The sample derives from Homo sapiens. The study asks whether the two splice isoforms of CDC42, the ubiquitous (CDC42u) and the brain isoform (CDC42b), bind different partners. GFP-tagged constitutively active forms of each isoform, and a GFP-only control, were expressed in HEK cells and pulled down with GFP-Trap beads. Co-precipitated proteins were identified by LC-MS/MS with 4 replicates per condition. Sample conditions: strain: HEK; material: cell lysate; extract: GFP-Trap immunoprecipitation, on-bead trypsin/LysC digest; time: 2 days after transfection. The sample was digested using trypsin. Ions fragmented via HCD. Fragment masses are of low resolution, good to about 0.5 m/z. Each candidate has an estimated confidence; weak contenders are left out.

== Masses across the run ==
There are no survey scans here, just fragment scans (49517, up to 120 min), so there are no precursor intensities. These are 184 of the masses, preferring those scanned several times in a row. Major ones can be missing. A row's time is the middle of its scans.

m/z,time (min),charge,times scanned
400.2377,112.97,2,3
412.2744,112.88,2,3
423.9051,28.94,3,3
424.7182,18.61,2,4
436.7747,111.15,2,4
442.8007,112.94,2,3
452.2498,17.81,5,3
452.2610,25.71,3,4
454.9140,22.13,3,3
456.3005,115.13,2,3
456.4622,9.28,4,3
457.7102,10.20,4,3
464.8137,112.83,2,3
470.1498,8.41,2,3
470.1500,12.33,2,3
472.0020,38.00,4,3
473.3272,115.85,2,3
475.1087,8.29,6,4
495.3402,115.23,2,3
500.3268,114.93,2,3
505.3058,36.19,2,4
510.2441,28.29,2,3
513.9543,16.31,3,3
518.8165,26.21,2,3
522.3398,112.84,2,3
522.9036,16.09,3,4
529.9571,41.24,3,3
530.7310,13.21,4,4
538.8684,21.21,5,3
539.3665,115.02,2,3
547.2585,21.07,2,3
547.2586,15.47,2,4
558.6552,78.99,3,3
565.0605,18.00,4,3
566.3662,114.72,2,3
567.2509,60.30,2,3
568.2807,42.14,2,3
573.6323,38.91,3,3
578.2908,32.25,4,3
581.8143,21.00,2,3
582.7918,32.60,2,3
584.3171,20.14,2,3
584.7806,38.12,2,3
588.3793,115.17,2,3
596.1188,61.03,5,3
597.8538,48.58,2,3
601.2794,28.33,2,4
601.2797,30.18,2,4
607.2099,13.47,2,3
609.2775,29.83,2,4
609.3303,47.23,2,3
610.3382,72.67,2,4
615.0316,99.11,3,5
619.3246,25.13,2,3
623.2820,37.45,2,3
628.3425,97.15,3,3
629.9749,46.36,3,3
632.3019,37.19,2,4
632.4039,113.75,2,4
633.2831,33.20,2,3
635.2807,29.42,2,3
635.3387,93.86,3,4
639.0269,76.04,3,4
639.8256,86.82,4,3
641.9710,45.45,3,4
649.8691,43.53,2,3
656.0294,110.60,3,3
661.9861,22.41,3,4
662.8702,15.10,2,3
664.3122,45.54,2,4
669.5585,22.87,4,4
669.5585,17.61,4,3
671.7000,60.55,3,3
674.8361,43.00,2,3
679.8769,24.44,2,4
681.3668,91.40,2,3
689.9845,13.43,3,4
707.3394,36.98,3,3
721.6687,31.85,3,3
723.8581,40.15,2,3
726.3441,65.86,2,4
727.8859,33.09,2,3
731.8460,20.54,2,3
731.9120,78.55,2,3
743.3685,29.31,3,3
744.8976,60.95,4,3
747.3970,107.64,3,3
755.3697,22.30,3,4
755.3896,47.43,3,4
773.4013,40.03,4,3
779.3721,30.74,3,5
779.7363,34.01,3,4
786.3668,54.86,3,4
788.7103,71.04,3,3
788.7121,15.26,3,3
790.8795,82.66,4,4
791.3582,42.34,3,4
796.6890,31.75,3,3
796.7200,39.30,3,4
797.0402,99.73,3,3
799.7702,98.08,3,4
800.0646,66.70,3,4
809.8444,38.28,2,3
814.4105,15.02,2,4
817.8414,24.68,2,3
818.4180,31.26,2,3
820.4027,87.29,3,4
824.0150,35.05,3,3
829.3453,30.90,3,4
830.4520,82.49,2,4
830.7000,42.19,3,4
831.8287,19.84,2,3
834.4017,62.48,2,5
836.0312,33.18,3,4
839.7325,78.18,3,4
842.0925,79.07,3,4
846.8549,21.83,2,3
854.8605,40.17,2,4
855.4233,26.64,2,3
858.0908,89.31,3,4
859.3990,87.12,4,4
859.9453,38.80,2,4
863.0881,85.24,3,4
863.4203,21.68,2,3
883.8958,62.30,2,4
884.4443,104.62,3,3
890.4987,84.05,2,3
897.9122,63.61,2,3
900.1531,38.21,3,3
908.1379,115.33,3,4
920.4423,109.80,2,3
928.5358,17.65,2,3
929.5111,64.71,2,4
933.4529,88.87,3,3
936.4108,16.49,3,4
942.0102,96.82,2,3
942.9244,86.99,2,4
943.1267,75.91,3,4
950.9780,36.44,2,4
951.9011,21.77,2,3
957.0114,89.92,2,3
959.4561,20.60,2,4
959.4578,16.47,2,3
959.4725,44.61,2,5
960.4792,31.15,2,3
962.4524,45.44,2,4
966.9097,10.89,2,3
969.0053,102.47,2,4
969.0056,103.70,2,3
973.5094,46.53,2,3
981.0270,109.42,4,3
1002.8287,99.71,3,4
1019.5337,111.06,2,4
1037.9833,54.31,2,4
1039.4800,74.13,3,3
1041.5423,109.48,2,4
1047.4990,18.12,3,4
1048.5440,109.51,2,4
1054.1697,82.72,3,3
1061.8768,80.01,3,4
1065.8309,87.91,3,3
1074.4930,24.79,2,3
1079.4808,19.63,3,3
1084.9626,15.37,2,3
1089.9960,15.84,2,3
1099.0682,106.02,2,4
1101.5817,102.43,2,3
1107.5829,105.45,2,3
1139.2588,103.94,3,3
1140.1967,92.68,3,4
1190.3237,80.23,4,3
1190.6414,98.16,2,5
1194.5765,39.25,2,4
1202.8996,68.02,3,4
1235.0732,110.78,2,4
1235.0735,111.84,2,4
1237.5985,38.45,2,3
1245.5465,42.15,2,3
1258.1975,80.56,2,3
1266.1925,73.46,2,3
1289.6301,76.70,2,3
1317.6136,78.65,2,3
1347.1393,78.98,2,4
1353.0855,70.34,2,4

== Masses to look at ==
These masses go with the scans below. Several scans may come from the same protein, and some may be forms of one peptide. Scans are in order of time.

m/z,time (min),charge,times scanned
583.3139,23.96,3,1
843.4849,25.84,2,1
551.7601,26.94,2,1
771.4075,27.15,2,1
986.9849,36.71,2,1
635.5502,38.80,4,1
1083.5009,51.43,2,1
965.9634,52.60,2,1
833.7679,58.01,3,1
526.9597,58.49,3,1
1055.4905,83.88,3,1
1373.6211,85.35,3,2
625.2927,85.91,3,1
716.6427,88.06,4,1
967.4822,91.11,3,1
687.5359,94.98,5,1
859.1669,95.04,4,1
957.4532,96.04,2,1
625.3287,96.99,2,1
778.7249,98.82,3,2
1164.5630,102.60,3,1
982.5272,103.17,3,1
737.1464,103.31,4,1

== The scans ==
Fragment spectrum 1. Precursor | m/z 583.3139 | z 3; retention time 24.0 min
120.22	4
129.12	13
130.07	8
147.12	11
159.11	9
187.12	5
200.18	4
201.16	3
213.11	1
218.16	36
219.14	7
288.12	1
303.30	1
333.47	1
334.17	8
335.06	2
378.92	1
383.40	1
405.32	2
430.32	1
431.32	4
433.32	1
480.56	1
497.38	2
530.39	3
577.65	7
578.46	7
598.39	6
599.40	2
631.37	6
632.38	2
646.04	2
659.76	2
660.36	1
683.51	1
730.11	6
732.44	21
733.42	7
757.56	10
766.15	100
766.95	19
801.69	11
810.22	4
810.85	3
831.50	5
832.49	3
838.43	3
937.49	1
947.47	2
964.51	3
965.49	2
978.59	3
Peak labels:
147.12: y1
218.16: y2
964.51: y8
497.38: b4
598.39: b5
578.46: b9(2+)
659.76: b10(2+)
766.15: b12(2+)
801.69: b13(2+)
200.18: y2-18
732.44: y6-17
129.12: a1 or y1-18
159.11: Imm-W
599.40: b5 iso1
733.42: y6-17 iso1
965.49: y8 iso1
Putative peptide: RLLNTWTNRYPDAK - secure, 99%

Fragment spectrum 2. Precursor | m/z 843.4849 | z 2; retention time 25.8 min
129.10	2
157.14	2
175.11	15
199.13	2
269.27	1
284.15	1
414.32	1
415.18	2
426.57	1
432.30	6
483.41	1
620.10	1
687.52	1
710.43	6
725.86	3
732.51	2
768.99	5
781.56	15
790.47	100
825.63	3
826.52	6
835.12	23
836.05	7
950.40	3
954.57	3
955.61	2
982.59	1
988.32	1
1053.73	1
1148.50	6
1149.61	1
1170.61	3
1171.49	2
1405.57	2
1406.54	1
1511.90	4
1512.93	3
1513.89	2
Peak labels:
175.11: y1
732.51: y6
954.57: b8
432.30: y3-18
1148.50: b10-17
955.61: b8 iso1
Putative peptide: RLYSLALHPNAFKR - probable, 90%

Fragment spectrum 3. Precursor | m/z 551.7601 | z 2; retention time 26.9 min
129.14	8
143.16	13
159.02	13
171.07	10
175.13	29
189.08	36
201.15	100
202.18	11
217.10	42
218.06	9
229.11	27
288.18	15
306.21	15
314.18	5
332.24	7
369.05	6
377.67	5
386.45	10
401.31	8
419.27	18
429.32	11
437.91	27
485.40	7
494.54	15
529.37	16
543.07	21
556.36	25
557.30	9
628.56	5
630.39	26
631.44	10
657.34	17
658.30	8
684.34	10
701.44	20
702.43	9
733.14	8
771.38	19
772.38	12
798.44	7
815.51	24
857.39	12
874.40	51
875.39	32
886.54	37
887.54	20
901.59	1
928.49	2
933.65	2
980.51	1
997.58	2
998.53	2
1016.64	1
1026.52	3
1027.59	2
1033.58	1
Peak labels:
175.13: y1
306.21: y2
419.27: y3
556.36: y4
657.34: y5
771.38: y6
386.45: y6(2+)
874.40: y7
437.91: y7(2+)
494.54: y8(2+)
229.11: b2
332.24: b3
684.34: b6
928.49: b8
288.18: y2-18
401.31: y3-18
857.39: y7-17
485.40: y8-18(2+)
314.18: b3-18
201.15: a2
543.07: precursor-18(2+)
557.30: y4 iso1
658.30: y5 iso1
772.38: y6 iso1
875.39: y7 iso1
Putative peptide: DLCNTHLMR - probable, 90%

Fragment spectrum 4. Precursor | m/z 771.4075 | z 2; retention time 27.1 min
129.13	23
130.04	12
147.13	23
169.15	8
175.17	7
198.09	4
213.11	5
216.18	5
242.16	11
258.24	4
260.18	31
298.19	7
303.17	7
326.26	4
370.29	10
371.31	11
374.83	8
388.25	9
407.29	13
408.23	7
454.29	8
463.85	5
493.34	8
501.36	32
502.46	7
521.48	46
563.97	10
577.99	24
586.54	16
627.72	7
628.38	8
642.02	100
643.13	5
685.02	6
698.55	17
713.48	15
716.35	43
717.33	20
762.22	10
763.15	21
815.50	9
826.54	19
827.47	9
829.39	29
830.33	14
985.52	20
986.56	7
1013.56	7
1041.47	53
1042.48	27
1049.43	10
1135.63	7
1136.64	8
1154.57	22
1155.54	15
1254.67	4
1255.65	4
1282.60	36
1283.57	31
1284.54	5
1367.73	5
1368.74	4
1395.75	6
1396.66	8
Peak labels:
147.13: y1
260.18: y2
388.25: y3
501.36: y4
713.48: y6
826.54: y7
1135.63: y10
407.29: b3
716.35: b6
829.39: b7
463.85: b8(2+)
1041.47: b9
521.48: b9(2+)
1154.57: b10
577.99: b10(2+)
1282.60: b11
642.02: b11(2+)
1395.75: b12
698.55: b12(2+)
129.13: y1-18
242.16: y2-18
370.29: y3-18
371.31: y3-17
1136.64: b10-18
1013.56: a9
1254.67: a11
1367.73: a12
762.22: precursor-18(2+)
502.46: y4 iso1
717.33: b6 iso1
827.47: y7 iso1
830.33: b7 iso1
1042.48: b9 iso1
1155.54: b10 iso1
1283.57: b11 iso1
Putative peptide: SYRHGDLPDIQIK - secure, 99%

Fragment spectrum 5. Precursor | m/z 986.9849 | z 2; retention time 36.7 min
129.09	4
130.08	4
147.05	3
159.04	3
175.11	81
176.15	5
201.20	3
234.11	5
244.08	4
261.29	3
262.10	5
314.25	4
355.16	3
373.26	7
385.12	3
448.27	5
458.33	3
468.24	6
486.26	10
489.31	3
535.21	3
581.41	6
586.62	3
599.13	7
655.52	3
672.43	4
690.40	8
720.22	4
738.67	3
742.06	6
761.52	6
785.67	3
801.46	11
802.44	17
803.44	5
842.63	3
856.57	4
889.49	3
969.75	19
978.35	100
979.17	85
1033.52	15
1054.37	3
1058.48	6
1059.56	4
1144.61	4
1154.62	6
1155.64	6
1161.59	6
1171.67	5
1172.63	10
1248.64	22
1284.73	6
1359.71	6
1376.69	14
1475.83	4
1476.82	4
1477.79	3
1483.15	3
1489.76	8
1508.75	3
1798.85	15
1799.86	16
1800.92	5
Peak labels:
175.11: y1
802.44: y7
458.33: y8(2+)
1172.63: y10
856.57: y14(2+)
262.10: b2
448.27: b3
535.21: b4
672.43: b5
801.46: b6
1058.48: b8
1171.67: b9
1798.85: b15
385.12: y3-18
486.26: y4-18
1155.64: y10-17
1284.73: y11-17
1508.75: y13-17
244.08: b2-18
234.11: a2
978.35: precursor-18(2+)
159.04: Imm-W
803.44: y7 iso1
1059.56: b8 iso1
1799.86: b15 iso1
Putative peptide: NFWSHETRLPSNTLDR - secure, 99%

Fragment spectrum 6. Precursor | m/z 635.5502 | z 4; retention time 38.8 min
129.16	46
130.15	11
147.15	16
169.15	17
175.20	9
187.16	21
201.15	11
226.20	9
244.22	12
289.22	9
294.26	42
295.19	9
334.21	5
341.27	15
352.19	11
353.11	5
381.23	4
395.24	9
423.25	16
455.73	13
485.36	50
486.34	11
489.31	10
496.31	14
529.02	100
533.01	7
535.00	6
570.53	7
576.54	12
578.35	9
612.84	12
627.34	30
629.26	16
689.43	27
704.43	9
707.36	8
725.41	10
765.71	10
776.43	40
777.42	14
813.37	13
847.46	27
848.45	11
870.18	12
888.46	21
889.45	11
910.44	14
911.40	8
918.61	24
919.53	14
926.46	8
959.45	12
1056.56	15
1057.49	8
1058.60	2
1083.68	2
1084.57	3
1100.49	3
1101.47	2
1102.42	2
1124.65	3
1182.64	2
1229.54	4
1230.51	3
Peak labels:
147.15: y1
294.26: y2
496.31: y4
627.34: y5
813.37: y6
910.44: y7
455.73: y7(2+)
1100.49: y9
1229.54: y10
529.02: y13(3+)
870.18: y15(2+)
918.61: y16(2+)
612.84: y16(3+)
1083.68: y19(2+)
765.71: y20(3+)
489.31: b4
704.43: b6
1182.64: b11
395.24: b11(3+)
129.16: y1-18
911.40: y7 iso1
1101.47: y9 iso1
1230.51: y10 iso1
Putative peptide: MNKDSKPPGNLKECSPWMSDFK - probable, 90%

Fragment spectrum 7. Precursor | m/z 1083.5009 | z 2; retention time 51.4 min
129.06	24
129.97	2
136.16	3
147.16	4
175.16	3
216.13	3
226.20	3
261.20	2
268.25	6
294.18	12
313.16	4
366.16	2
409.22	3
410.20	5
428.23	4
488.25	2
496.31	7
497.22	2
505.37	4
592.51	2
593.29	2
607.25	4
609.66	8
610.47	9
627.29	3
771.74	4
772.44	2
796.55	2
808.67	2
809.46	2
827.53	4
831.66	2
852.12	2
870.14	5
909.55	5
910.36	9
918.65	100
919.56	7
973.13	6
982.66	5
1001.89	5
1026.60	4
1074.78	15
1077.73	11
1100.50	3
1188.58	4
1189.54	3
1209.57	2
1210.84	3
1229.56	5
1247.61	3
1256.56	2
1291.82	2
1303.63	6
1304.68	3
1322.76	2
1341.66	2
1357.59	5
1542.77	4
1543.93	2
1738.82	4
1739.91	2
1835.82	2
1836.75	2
Compared with scan 6, this peptide measures about 373.18 Da lighter. Recurring here: scan 6's y2, y4, y5, y7, y9, y10, y15(2+) and y16(2+). Moved by the same mass: scan 6's b11 to 809.46 (b8 here).
Peak labels:
147.16: y1
294.18: y2
409.22: y3
496.31: y4
627.29: y5
910.36: y7
1100.50: y9
1229.56: y10
1357.59: y11
1738.82: y15
870.14: y15(2+)
1835.82: y16
918.65: y16(2+)
982.66: y17(2+)
428.23: b4
809.46: b8
1256.56: b12
129.06: y1-18
313.16: b3-18
410.20: b4-18
175.16: a2
1074.78: precursor-18(2+)
1836.75: y16 iso1
Putative peptide: DSKPPGNLKECSPWMSDFK - probable, 90%

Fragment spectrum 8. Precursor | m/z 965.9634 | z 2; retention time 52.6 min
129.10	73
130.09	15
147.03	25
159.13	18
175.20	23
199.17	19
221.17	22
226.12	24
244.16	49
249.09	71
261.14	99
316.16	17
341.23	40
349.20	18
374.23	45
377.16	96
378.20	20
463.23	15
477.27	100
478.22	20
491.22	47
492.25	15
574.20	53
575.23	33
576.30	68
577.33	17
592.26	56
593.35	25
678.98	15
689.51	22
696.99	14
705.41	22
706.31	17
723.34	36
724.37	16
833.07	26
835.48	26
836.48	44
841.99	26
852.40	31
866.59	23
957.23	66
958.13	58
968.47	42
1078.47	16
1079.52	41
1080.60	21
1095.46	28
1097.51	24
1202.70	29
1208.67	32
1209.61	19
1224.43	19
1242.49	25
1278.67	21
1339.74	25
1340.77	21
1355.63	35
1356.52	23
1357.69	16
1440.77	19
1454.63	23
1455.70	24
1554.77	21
Peak labels:
147.03: y1
261.14: y2
374.23: y3
477.27: y4
576.30: y5
689.51: y6
836.48: y7
1079.52: y9
1208.67: y10
1339.74: y11
1440.77: y12
1554.77: y13
841.99: y14(2+)
249.09: b2
377.16: b3
491.22: b4
592.26: b5
723.34: b6
852.40: b7
1095.46: b9
1242.49: b10
1355.63: b11
1454.63: b12
129.10: y1-18
244.16: y2-17
833.07: y14-18(2+)
574.20: b5-18
705.41: b6-18
1078.47: b9-17
1224.43: b10-18
221.17: a2
349.20: a3
463.23: a4
957.23: precursor-18(2+)
378.20: b3 iso1
478.22: y4 iso1
492.25: b4 iso1
577.33: y5 iso1
593.35: b5 iso1
724.37: b6 iso1
1080.60: y9 iso1
1209.61: y10 iso1
1340.77: y11 iso1
1356.52: b11 iso1
1455.70: b12 iso1
Putative peptide: [-17.0265]-QHQNTMEDKFIVCLNK - probable, 90%

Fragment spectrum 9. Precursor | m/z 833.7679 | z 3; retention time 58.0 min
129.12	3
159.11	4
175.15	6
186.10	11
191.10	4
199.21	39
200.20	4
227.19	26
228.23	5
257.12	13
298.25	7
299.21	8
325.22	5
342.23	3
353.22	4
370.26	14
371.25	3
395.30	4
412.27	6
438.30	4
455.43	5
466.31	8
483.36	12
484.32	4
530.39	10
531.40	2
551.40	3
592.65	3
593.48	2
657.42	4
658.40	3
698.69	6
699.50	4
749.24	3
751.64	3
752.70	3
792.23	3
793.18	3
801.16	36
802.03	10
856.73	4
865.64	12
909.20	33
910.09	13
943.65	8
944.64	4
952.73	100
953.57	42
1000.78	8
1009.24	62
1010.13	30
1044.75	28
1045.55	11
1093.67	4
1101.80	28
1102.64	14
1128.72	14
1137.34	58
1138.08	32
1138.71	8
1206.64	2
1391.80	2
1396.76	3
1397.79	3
Peak labels:
175.15: y1
530.39: y4
801.16: y14(2+)
865.64: y15(2+)
909.20: y16(2+)
952.73: y17(2+)
1009.24: y18(2+)
1044.75: y19(2+)
1101.80: y20(2+)
1137.34: y21(2+)
227.19: b2
298.25: b3
412.27: b4
483.36: b5
395.30: b4-17
466.31: b5-17
199.21: a2
484.32: b5 iso1
531.40: y4 iso1
Putative peptide: IIANALSSEPACLAEIEEDKARR - probable, 90%

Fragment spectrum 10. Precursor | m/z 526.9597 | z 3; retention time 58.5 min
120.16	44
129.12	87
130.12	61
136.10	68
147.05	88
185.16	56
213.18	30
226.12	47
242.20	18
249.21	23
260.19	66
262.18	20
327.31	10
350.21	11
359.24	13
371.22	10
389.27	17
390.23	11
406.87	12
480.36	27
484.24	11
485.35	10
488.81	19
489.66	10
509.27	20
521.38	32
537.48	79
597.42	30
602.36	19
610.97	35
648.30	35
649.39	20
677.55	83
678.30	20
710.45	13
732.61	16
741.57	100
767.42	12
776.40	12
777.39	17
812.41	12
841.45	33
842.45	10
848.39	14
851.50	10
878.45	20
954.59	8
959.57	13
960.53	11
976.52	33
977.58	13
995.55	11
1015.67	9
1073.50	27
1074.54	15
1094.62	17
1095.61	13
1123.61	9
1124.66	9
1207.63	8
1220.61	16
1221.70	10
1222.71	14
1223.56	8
Peak labels:
147.05: y1
260.19: y2
359.24: y3
767.42: y6
389.27: y9(3+)
677.55: y11(2+)
741.57: y12(2+)
226.12: b2
327.31: b3
350.21: b6(2+)
812.41: b7
406.87: b7(2+)
959.57: b8
480.36: b8(2+)
1073.50: b9
537.48: b9(2+)
1220.61: b10
610.97: b10(2+)
129.12: y1-18
242.20: y2-18
732.61: y12-18(2+)
521.38: precursor-18(3+)
120.16: Imm-F
1074.54: b9 iso1
1221.70: b10 iso1
Putative peptide: PQTSREIFNFVLK - secure, 99%

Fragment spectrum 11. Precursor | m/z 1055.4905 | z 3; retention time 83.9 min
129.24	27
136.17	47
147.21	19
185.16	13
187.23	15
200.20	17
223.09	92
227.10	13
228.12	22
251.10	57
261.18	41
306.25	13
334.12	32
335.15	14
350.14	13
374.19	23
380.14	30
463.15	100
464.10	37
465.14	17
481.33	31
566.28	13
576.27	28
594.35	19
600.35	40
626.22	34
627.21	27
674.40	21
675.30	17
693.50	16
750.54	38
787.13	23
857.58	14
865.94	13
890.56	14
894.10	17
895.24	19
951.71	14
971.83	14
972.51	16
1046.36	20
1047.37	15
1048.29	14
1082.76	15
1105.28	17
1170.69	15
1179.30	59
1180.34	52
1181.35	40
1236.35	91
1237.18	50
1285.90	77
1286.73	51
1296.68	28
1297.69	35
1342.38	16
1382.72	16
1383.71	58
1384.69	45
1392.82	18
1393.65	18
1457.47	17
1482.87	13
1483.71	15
Peak labels:
147.21: y1
261.18: y2
374.19: y3
600.35: y5
865.94: y14(2+)
1179.30: y19(2+)
1236.35: y20(2+)
1285.90: y21(2+)
972.51: y24(3+)
251.10: b2
380.14: b3
481.33: b4
594.35: b5
1082.76: b18(2+)
1483.71: y12-17
463.15: b4-18
576.27: b5-18
223.09: a2
566.28: a5
136.17: Imm-Y
464.10: b4-18 iso1
Putative peptide: SYETLVDFDNHLDDIRN[+0.9840]DWTNPEINK - uncertain, 55%; alternatively SYETLVDFDNHLDDIRNDWTN[+0.9840]PEINK - outside chance, 20%; alternatively SYETLVDFDN[+0.9840]HLDDIRNDWTNPEINK - outside chance, 10%

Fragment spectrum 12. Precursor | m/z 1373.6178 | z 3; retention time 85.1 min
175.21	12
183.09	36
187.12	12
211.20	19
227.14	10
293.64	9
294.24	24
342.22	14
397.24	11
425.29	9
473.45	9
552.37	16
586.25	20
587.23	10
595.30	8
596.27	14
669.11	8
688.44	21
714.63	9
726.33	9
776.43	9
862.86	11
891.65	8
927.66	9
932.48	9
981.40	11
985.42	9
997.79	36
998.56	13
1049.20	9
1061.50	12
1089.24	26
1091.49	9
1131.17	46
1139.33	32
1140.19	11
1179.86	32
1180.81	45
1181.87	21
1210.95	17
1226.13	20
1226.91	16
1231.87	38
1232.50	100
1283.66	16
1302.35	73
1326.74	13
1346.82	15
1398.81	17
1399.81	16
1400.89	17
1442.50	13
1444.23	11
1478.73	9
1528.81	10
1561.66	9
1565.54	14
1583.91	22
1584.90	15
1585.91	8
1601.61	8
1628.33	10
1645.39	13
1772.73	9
Peak labels:
175.21: y1
688.44: y6
932.48: y8
1061.50: y9
595.30: y10(2+)
1139.33: y19(2+)
1346.82: y23(2+)
1231.87: y32(3+)
1302.35: y34(3+)
425.29: b4
1400.89: b25(2+)
1772.73: b31(2+)
294.24: b3-18
187.12: a2
397.24: a4
1283.66: a12
Putative peptide: LTPLPEDNSMNVDQDGDPSDRM[+15.9949]EVQEQEEDISSLIR isolated at M+1 - outside chance, 25%; alternatively LTPLPEDNSMNVDQDGDPSDRM[+15.9949]EVQ[+0.9840]EQEEDISSLIR - outside chance, 15%; alternatively LTPLPEDNSMN[+0.9840]VDQDGDPSDRM[+15.9949]EVQEQEEDISSLIR - outside chance, 15%; alternatively LTPLPEDN[+0.9840]SMNVDQDGDPSDRM[+15.9949]EVQEQEEDISSLIR - outside chance, 10%

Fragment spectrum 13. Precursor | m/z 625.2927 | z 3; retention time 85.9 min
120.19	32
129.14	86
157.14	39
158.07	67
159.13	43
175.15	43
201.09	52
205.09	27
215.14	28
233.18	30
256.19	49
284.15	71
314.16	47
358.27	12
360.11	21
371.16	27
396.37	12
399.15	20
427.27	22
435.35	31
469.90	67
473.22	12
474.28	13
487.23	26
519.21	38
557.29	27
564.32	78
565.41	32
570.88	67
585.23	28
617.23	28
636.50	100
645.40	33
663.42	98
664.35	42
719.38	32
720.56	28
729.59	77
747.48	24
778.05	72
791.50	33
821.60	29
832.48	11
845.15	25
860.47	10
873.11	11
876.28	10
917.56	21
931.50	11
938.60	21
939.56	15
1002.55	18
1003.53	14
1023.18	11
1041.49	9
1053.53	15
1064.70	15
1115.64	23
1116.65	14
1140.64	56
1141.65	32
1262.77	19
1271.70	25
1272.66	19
Peak labels:
175.15: y1
435.35: y3
564.32: y4
663.42: y5
791.50: y6
396.37: y6(2+)
938.60: y7
469.90: y7(2+)
1053.53: y8
1140.64: y9
570.88: y9(2+)
1271.70: y10
636.50: y10(2+)
729.59: y11(2+)
778.05: y12(2+)
519.21: y12(3+)
821.60: y13(2+)
873.11: y14(2+)
233.18: b2
157.14: y1-18
215.14: b2-18
399.15: b4-18
585.23: b5-18
205.09: a2
120.19: Imm-F
159.13: Imm-W
565.41: y4 iso1
664.35: y5 iso1
939.56: y7 iso1
1141.65: y9 iso1
1272.66: y10 iso1
Putative peptide: ECSPWMSDFKVEFLR - probable, 90%

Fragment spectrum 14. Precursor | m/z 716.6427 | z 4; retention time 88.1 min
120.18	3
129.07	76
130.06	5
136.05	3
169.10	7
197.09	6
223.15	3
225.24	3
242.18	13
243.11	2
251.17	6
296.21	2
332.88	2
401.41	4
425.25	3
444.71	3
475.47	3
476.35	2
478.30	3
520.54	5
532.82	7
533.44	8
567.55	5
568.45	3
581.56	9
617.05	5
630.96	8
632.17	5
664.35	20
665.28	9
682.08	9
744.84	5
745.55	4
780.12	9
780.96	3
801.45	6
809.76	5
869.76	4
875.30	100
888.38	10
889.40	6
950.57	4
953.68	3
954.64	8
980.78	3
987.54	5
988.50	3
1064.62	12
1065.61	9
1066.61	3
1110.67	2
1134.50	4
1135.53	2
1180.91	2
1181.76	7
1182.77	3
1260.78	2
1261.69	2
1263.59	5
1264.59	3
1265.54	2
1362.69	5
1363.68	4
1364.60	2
Peak labels:
664.35: y6
332.88: y6(2+)
801.45: y7
401.41: y7(2+)
888.38: y8
444.71: y8(2+)
987.54: y9
1134.50: y10
1263.59: y11
1362.69: y12
682.08: y12(2+)
780.12: y14(2+)
242.18: b2
225.24: b2-17
120.18: Imm-F
665.28: y6 iso1
889.40: y8 iso1
988.50: y9 iso1
1135.53: y10 iso1
1264.59: y11 iso1
1363.68: y12 iso1
Putative peptide: LKPVELRELLNPVVEFVSHPSTTCR - probable, 90%

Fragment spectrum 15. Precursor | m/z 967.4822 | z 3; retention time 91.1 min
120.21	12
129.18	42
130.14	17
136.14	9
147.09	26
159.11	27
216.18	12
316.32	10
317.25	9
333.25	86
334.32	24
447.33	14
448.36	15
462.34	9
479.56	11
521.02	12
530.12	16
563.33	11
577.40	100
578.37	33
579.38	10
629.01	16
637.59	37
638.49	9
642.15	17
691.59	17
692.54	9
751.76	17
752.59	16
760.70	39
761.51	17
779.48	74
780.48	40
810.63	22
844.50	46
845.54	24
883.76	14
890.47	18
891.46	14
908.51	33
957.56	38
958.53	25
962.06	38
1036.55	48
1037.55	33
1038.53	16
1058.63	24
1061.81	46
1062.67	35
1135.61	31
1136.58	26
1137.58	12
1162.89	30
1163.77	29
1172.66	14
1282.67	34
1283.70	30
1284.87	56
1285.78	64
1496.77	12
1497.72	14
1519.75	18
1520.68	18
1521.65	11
Peak labels:
147.09: y1
333.25: y2
448.36: y3
779.48: y6
908.51: y7
1036.55: y8
1135.61: y9
1282.67: y10
642.15: y10(2+)
691.59: y11(2+)
1496.77: y12
1162.89: y20(2+)
462.34: b4
577.40: b5
844.50: b8
957.56: b9
479.56: b9(2+)
1058.63: b10
530.12: b10(2+)
1172.66: b11
637.59: b12(2+)
1519.75: b14
760.70: b14(2+)
883.76: b16(2+)
1061.81: b19(2+)
1284.87: b23(2+)
129.18: y1-18
890.47: y7-18
120.21: Imm-F
159.11: Imm-W
578.37: b5 iso1
780.48: y6 iso1
845.54: b8 iso1
958.53: b9 iso1
1037.55: y8 iso1
1136.58: y9 iso1
1283.70: y10 iso1
1520.68: b14 iso1
Putative peptide: AFRSDPGLLTNTMDVFVKEPSFDWK - secure, 99%

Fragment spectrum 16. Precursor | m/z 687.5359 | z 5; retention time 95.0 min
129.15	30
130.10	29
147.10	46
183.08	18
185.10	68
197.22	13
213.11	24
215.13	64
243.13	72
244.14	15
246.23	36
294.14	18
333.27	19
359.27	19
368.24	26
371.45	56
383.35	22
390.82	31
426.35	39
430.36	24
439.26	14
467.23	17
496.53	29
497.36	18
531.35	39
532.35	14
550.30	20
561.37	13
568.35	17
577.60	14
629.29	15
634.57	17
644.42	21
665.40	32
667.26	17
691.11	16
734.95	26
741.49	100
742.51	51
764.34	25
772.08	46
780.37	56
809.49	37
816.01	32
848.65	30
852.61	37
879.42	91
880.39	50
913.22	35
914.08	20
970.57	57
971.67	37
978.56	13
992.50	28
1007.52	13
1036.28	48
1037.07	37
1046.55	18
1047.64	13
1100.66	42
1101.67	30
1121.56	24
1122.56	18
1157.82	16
Peak labels:
147.10: y1
246.23: y2
359.27: y3
430.36: y4
531.35: y5
644.42: y6
741.49: y7
371.45: y7(2+)
1046.55: y10
734.95: y13(2+)
848.65: y15(2+)
913.22: y16(2+)
970.57: y17(2+)
1036.28: y18(2+)
691.11: y18(3+)
1100.66: y19(2+)
772.08: y20(3+)
852.61: y22(3+)
213.11: b2
550.30: b5
665.40: b6
333.27: b6(2+)
780.37: b7
390.82: b7(2+)
879.42: b8
992.50: b9
1121.56: b10
561.37: b10(2+)
129.15: y1-18
185.10: a2
532.35: y5 iso1
742.51: y7 iso1
880.39: b8 iso1
1047.64: y10 iso1
1122.56: b10 iso1
Putative peptide: DPTVHDDVLELEMDELNRHECMAPLTALVK - probable, 90%

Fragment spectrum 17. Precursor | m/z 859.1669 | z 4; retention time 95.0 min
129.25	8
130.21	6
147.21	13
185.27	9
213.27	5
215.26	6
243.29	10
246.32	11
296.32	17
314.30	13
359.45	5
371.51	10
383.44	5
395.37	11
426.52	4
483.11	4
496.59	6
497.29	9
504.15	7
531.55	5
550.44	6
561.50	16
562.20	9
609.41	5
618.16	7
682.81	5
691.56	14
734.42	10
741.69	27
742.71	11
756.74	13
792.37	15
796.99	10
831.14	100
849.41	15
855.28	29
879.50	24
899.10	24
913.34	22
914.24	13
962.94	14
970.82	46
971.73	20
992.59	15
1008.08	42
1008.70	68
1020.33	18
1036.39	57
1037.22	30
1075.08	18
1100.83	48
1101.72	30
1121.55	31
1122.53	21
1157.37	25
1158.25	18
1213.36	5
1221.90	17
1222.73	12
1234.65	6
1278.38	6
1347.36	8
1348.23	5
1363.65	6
The same neutral mass as scan 16, at another charge and at about the same time. The peaks in common include that scan's y3, y5, y7, y7(2+), y16(2+), y17(2+), y18(2+) and y19(2+).
Peak labels:
147.21: y1
246.32: y2
359.45: y3
531.55: y5
741.69: y7
371.51: y7(2+)
913.34: y16(2+)
970.82: y17(2+)
1036.39: y18(2+)
1100.83: y19(2+)
734.42: y19(3+)
1157.37: y20(2+)
1221.90: y21(2+)
1278.38: y22(2+)
1008.08: y26(3+)
213.27: b2
314.30: b3
550.44: b5
879.50: b8
992.59: b9
1121.55: b10
561.50: b10(2+)
1234.65: b11
618.16: b11(2+)
1363.65: b12
796.99: b20(3+)
831.14: b21(3+)
1347.36: b23(2+)
129.25: y1-18
296.32: b3-18
395.37: b4-18
185.27: a2
742.71: y7 iso1
1122.53: b10 iso1
Putative peptide: DPTVHDDVLELEMDELNRHECMAPLTALVK - probable, 90%

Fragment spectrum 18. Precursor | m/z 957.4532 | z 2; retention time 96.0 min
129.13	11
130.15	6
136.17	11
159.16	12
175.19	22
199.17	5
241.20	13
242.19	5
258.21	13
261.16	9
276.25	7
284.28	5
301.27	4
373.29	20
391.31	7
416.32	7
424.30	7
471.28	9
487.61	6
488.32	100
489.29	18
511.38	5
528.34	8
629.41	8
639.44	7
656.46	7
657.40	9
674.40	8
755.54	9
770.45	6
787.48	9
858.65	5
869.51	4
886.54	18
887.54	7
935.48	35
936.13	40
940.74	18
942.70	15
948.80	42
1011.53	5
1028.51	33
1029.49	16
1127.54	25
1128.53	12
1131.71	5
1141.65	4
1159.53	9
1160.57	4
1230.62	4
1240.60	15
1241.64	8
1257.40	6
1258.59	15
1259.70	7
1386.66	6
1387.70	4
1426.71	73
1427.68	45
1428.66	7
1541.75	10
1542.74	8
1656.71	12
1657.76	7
Peak labels:
175.19: y1
528.34: y4
755.54: y6
1028.51: y8
1127.54: y9
1240.60: y10
1426.71: y11
1541.75: y12
1656.71: y13
258.21: b2
373.29: b3
488.32: b4
674.40: b5
787.48: b6
886.54: b7
1159.53: b9
1258.59: b10
1386.66: b11
261.16: y2-17
424.30: y3-17
511.38: y4-17
639.44: y5-17
1011.53: y8-17
241.20: b2-17
657.40: b5-17
770.45: b6-17
869.51: b7-17
1141.65: b9-18
1230.62: a10
471.28: b4-17 or y7(2+)
948.80: precursor-18(2+)
136.17: Imm-Y
159.16: Imm-W
489.29: b4 iso1
887.54: b7 iso1
1029.49: y8 iso1
1128.53: y9 iso1
1160.57: b9 iso1
1259.70: b10 iso1
1387.70: b11 iso1
1427.68: y11 iso1
1542.74: y12 iso1
1657.76: y13 iso1
Putative peptide: TRDDWLVSWVQSYCR - probable, 90%

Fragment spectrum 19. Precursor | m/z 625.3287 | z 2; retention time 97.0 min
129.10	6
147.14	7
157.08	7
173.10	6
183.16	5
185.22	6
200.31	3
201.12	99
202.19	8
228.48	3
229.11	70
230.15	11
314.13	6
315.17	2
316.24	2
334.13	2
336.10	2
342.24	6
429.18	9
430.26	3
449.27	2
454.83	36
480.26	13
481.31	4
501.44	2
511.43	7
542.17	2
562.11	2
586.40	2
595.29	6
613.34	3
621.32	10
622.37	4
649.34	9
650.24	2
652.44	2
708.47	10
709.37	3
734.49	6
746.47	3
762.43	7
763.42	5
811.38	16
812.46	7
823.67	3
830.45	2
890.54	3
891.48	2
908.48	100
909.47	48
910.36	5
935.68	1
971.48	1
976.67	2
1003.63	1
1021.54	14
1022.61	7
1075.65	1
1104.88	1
Peak labels:
147.14: y1
480.26: y4
595.29: y5
708.47: y6
811.38: y7
908.48: y8
454.83: y8(2+)
1021.54: y9
511.43: y9(2+)
229.11: b2
342.24: b3
542.17: b5
129.10: y1-18
890.54: y8-18
201.12: a2
314.13: a3
481.31: y4 iso1
709.37: y6 iso1
812.46: y7 iso1
909.47: y8 iso1
1022.61: y9 iso1
Putative peptide: DILPCLDGYLK - probable, 90%

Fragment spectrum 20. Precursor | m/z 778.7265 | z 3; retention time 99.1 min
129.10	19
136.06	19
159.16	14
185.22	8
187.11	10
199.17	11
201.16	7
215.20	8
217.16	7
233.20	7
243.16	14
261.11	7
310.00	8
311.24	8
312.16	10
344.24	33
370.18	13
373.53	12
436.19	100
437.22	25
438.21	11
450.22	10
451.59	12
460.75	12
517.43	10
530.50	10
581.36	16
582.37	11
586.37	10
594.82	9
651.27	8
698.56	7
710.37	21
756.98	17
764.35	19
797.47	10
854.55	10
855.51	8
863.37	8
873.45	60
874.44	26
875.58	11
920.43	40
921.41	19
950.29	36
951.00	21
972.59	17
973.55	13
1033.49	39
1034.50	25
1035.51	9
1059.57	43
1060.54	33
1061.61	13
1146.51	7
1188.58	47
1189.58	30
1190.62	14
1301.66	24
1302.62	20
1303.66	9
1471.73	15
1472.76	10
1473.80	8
Peak labels:
450.22: y3
581.36: y4
710.37: y5
873.45: y6
972.59: y7
1059.57: y8
530.50: y8(2+)
1188.58: y9
1301.66: y10
651.27: y10(2+)
1471.73: y12
950.29: y16(2+)
436.19: b4
764.35: b7
863.37: b8
920.43: b9
460.75: b9(2+)
1033.49: b10
517.43: b10(2+)
1146.51: b11
129.10: a1 or y1-18
594.82: y9(2+) or y15-18(3+)
136.06: Imm-Y
437.22: b4 iso1
874.44: y6 iso1
921.41: b9 iso1
973.55: y7 iso1
1034.50: b10 iso1
1060.54: y8 iso1
1189.58: y9 iso1
1302.62: y10 iso1
1472.76: y12 iso1
Putative peptide: RGSC[+31.9898]VTQVGLLESVYEMFRK - outside chance, 35%

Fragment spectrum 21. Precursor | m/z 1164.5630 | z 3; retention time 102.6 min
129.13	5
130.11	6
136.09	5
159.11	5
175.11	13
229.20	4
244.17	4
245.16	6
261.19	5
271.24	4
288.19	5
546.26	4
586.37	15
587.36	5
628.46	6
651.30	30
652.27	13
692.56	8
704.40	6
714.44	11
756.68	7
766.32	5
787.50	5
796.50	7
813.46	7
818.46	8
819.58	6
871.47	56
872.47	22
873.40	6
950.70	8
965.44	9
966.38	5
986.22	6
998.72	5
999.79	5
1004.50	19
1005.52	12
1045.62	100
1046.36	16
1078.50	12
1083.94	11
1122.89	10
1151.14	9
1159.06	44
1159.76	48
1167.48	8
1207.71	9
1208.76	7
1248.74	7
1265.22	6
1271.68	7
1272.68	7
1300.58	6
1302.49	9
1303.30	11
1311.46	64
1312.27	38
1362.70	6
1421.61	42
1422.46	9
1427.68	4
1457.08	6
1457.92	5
Peak labels:
175.11: y1
651.30: y6
766.32: y7
965.44: y9
1078.50: y10
1248.74: y12
1362.70: y13
1311.46: y23(2+)
1045.62: y27(3+)
1083.94: y28(3+)
244.17: b3
871.47: b8
692.56: b12(2+)
950.70: b16(2+)
1122.89: b19(2+)
1151.14: b20(2+)
1207.71: b21(2+)
1421.61: b25(2+)
546.26: y5-18
1046.36: y19-18(2+) or y19-17(2+)
1302.49: y23-18(2+) or y23-17(2+)
652.27: y6 iso1
872.47: b8 iso1
966.38: y9 iso1
Putative peptide: GGEDLRQDQRVEQLFQVMNGILAQDSACSQR - probable, 90%

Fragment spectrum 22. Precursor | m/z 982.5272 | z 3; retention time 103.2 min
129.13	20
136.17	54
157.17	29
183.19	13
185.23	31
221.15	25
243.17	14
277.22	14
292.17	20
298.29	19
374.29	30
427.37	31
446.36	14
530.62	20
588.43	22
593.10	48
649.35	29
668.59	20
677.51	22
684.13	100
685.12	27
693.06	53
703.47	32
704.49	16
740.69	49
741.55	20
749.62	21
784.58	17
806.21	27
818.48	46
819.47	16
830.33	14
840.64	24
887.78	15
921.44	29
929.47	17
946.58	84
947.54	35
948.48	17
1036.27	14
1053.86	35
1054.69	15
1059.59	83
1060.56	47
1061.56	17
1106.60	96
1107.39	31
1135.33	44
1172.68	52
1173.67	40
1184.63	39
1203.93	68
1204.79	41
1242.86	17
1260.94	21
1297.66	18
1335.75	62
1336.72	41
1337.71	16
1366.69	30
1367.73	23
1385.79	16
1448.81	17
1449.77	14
Peak labels:
374.29: y3
588.43: y5
703.47: y6
818.48: y7
946.58: y8
1059.59: y9
530.62: y9(2+)
1172.68: y10
1335.75: y11
668.59: y11(2+)
1448.81: y12
1053.86: y18(2+)
1135.33: y19(2+)
1203.93: y20(2+)
921.44: y23(3+)
185.23: b2
298.29: b3
427.37: b4
677.51: b6
1184.63: b10
593.10: b10(2+)
1297.66: b11
693.06: b12(2+)
749.62: b13(2+)
806.21: b14(2+)
887.78: b15(2+)
129.13: y1-18
929.47: y8-17
684.13: b12-18(2+)
740.69: b13-18(2+)
157.17: a2
840.64: b7 or y21(3+)
136.17: Imm-Y
704.49: y6 iso1
819.47: y7 iso1
947.54: y8 iso1
1060.56: y9 iso1
1173.67: y10 iso1
1336.72: y11 iso1
1449.77: y12 iso1
Putative peptide: AILELHYSQELSLLYLLQDDVDRAK - secure, 99%

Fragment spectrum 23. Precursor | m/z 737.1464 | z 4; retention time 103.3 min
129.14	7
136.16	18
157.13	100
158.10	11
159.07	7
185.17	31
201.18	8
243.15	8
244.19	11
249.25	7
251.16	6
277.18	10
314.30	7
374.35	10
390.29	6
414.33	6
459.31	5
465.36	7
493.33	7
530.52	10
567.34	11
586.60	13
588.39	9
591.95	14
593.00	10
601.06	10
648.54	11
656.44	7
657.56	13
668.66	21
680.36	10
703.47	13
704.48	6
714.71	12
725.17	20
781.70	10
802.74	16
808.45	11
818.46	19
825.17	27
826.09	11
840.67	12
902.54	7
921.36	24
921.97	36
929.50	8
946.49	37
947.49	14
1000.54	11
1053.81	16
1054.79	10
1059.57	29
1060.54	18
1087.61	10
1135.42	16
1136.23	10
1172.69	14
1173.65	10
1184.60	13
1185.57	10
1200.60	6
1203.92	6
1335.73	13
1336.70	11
The same neutral mass as scan 22, in a different charge state and at about the same time. Recurring here: that scan's y9, y9(2+), y10, y11, y18(2+), y19(2+), y20(2+) and y23(3+).
Peak labels:
374.35: y3
588.39: y5
703.47: y6
818.46: y7
946.49: y8
1059.57: y9
530.52: y9(2+)
1172.69: y10
1335.73: y11
725.17: y12(2+)
781.70: y13(2+)
825.17: y14(2+)
1053.81: y18(2+)
1135.42: y19(2+)
1203.92: y20(2+)
921.36: y23(3+)
185.17: b2
1184.60: b10
1000.54: b17(2+)
129.14: y1-18
201.18: y2-17
929.50: y8-17
157.13: a2
840.67: y21(3+) or b7
136.16: Imm-Y
704.48: y6 iso1
947.49: y8 iso1
1060.54: y9 iso1
1173.65: y10 iso1
1185.57: b10 iso1
1336.70: y11 iso1
Putative peptide: AILELHYSQELSLLYLLQDDVDRAK - secure, 99%

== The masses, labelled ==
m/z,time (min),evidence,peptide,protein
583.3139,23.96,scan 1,RLLNTWTNRYPDAK,PRKDC
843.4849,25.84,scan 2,RLYSLALHPNAFKR,PRKDC
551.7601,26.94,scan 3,DLCNTHLMR,PRKDC
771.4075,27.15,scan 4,SYRHGDLPDIQIK,PRKDC
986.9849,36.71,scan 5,NFWSHETRLPSNTLDR,PRKDC
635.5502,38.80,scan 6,MNKDSKPPGNLKECSPWMSDFK,PRKDC
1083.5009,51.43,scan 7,DSKPPGNLKECSPWMSDFK,PRKDC
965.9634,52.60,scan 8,[-17.0265]-QHQNTMEDKFIVCLNK,PRKDC
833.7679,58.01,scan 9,IIANALSSEPACLAEIEEDKARR,PRKDC
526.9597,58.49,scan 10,PQTSREIFNFVLK,PRKDC
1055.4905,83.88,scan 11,SYETLVDFDNHLDDIRN[+0.9840]DWTNPEINK (site uncertain),EMC8
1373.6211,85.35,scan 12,LTPLPEDNSMNVDQDGDPSDRM[+15.9949]EVQEQEEDISSLIR isolated at M+1 (only a guess),"PRKDC, if the peptide is right"
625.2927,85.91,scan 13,ECSPWMSDFKVEFLR,PRKDC
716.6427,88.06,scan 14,LKPVELRELLNPVVEFVSHPSTTCR,PRKDC
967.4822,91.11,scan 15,AFRSDPGLLTNTMDVFVKEPSFDWK,PRKDC
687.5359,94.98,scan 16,DPTVHDDVLELEMDELNRHECMAPLTALVK,PRKDC
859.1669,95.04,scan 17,DPTVHDDVLELEMDELNRHECMAPLTALVK,PRKDC
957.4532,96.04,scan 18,TRDDWLVSWVQSYCR,PRKDC
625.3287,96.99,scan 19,DILPCLDGYLK,PRKDC
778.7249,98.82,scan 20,RGSC[+31.9898]VTQVGLLESVYEMFRK (only a guess),"PRKDC, if the peptide is right"
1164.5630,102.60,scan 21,GGEDLRQDQRVEQLFQVMNGILAQDSACSQR,PRKDC
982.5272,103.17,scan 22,AILELHYSQELSLLYLLQDDVDRAK,PRKDC
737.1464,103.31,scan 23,AILELHYSQELSLLYLLQDDVDRAK,PRKDC

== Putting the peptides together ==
- Scans 1, 2, 3, 4, 5, 6, 7, 8, 9, 10, 13, 14, 15, 16, 17, 18, 19, 21, 22 and 23: 18 peptides of DNA-dependent protein kinase catalytic subunit (PRKDC, P78527). These scans cover residues 242-254, 791-801, 1062-1075, 1362-1370, 2073-2102, 2351-2366, 2446-2470, 2523-2538, 2774-2786, 3076-3100, 3159-3172, 3268-3282, 3336-3358, 3670-3696, 3754-3784 and 3990-4014 of its 4128 residues. Scans 12 and 20 may belong here too.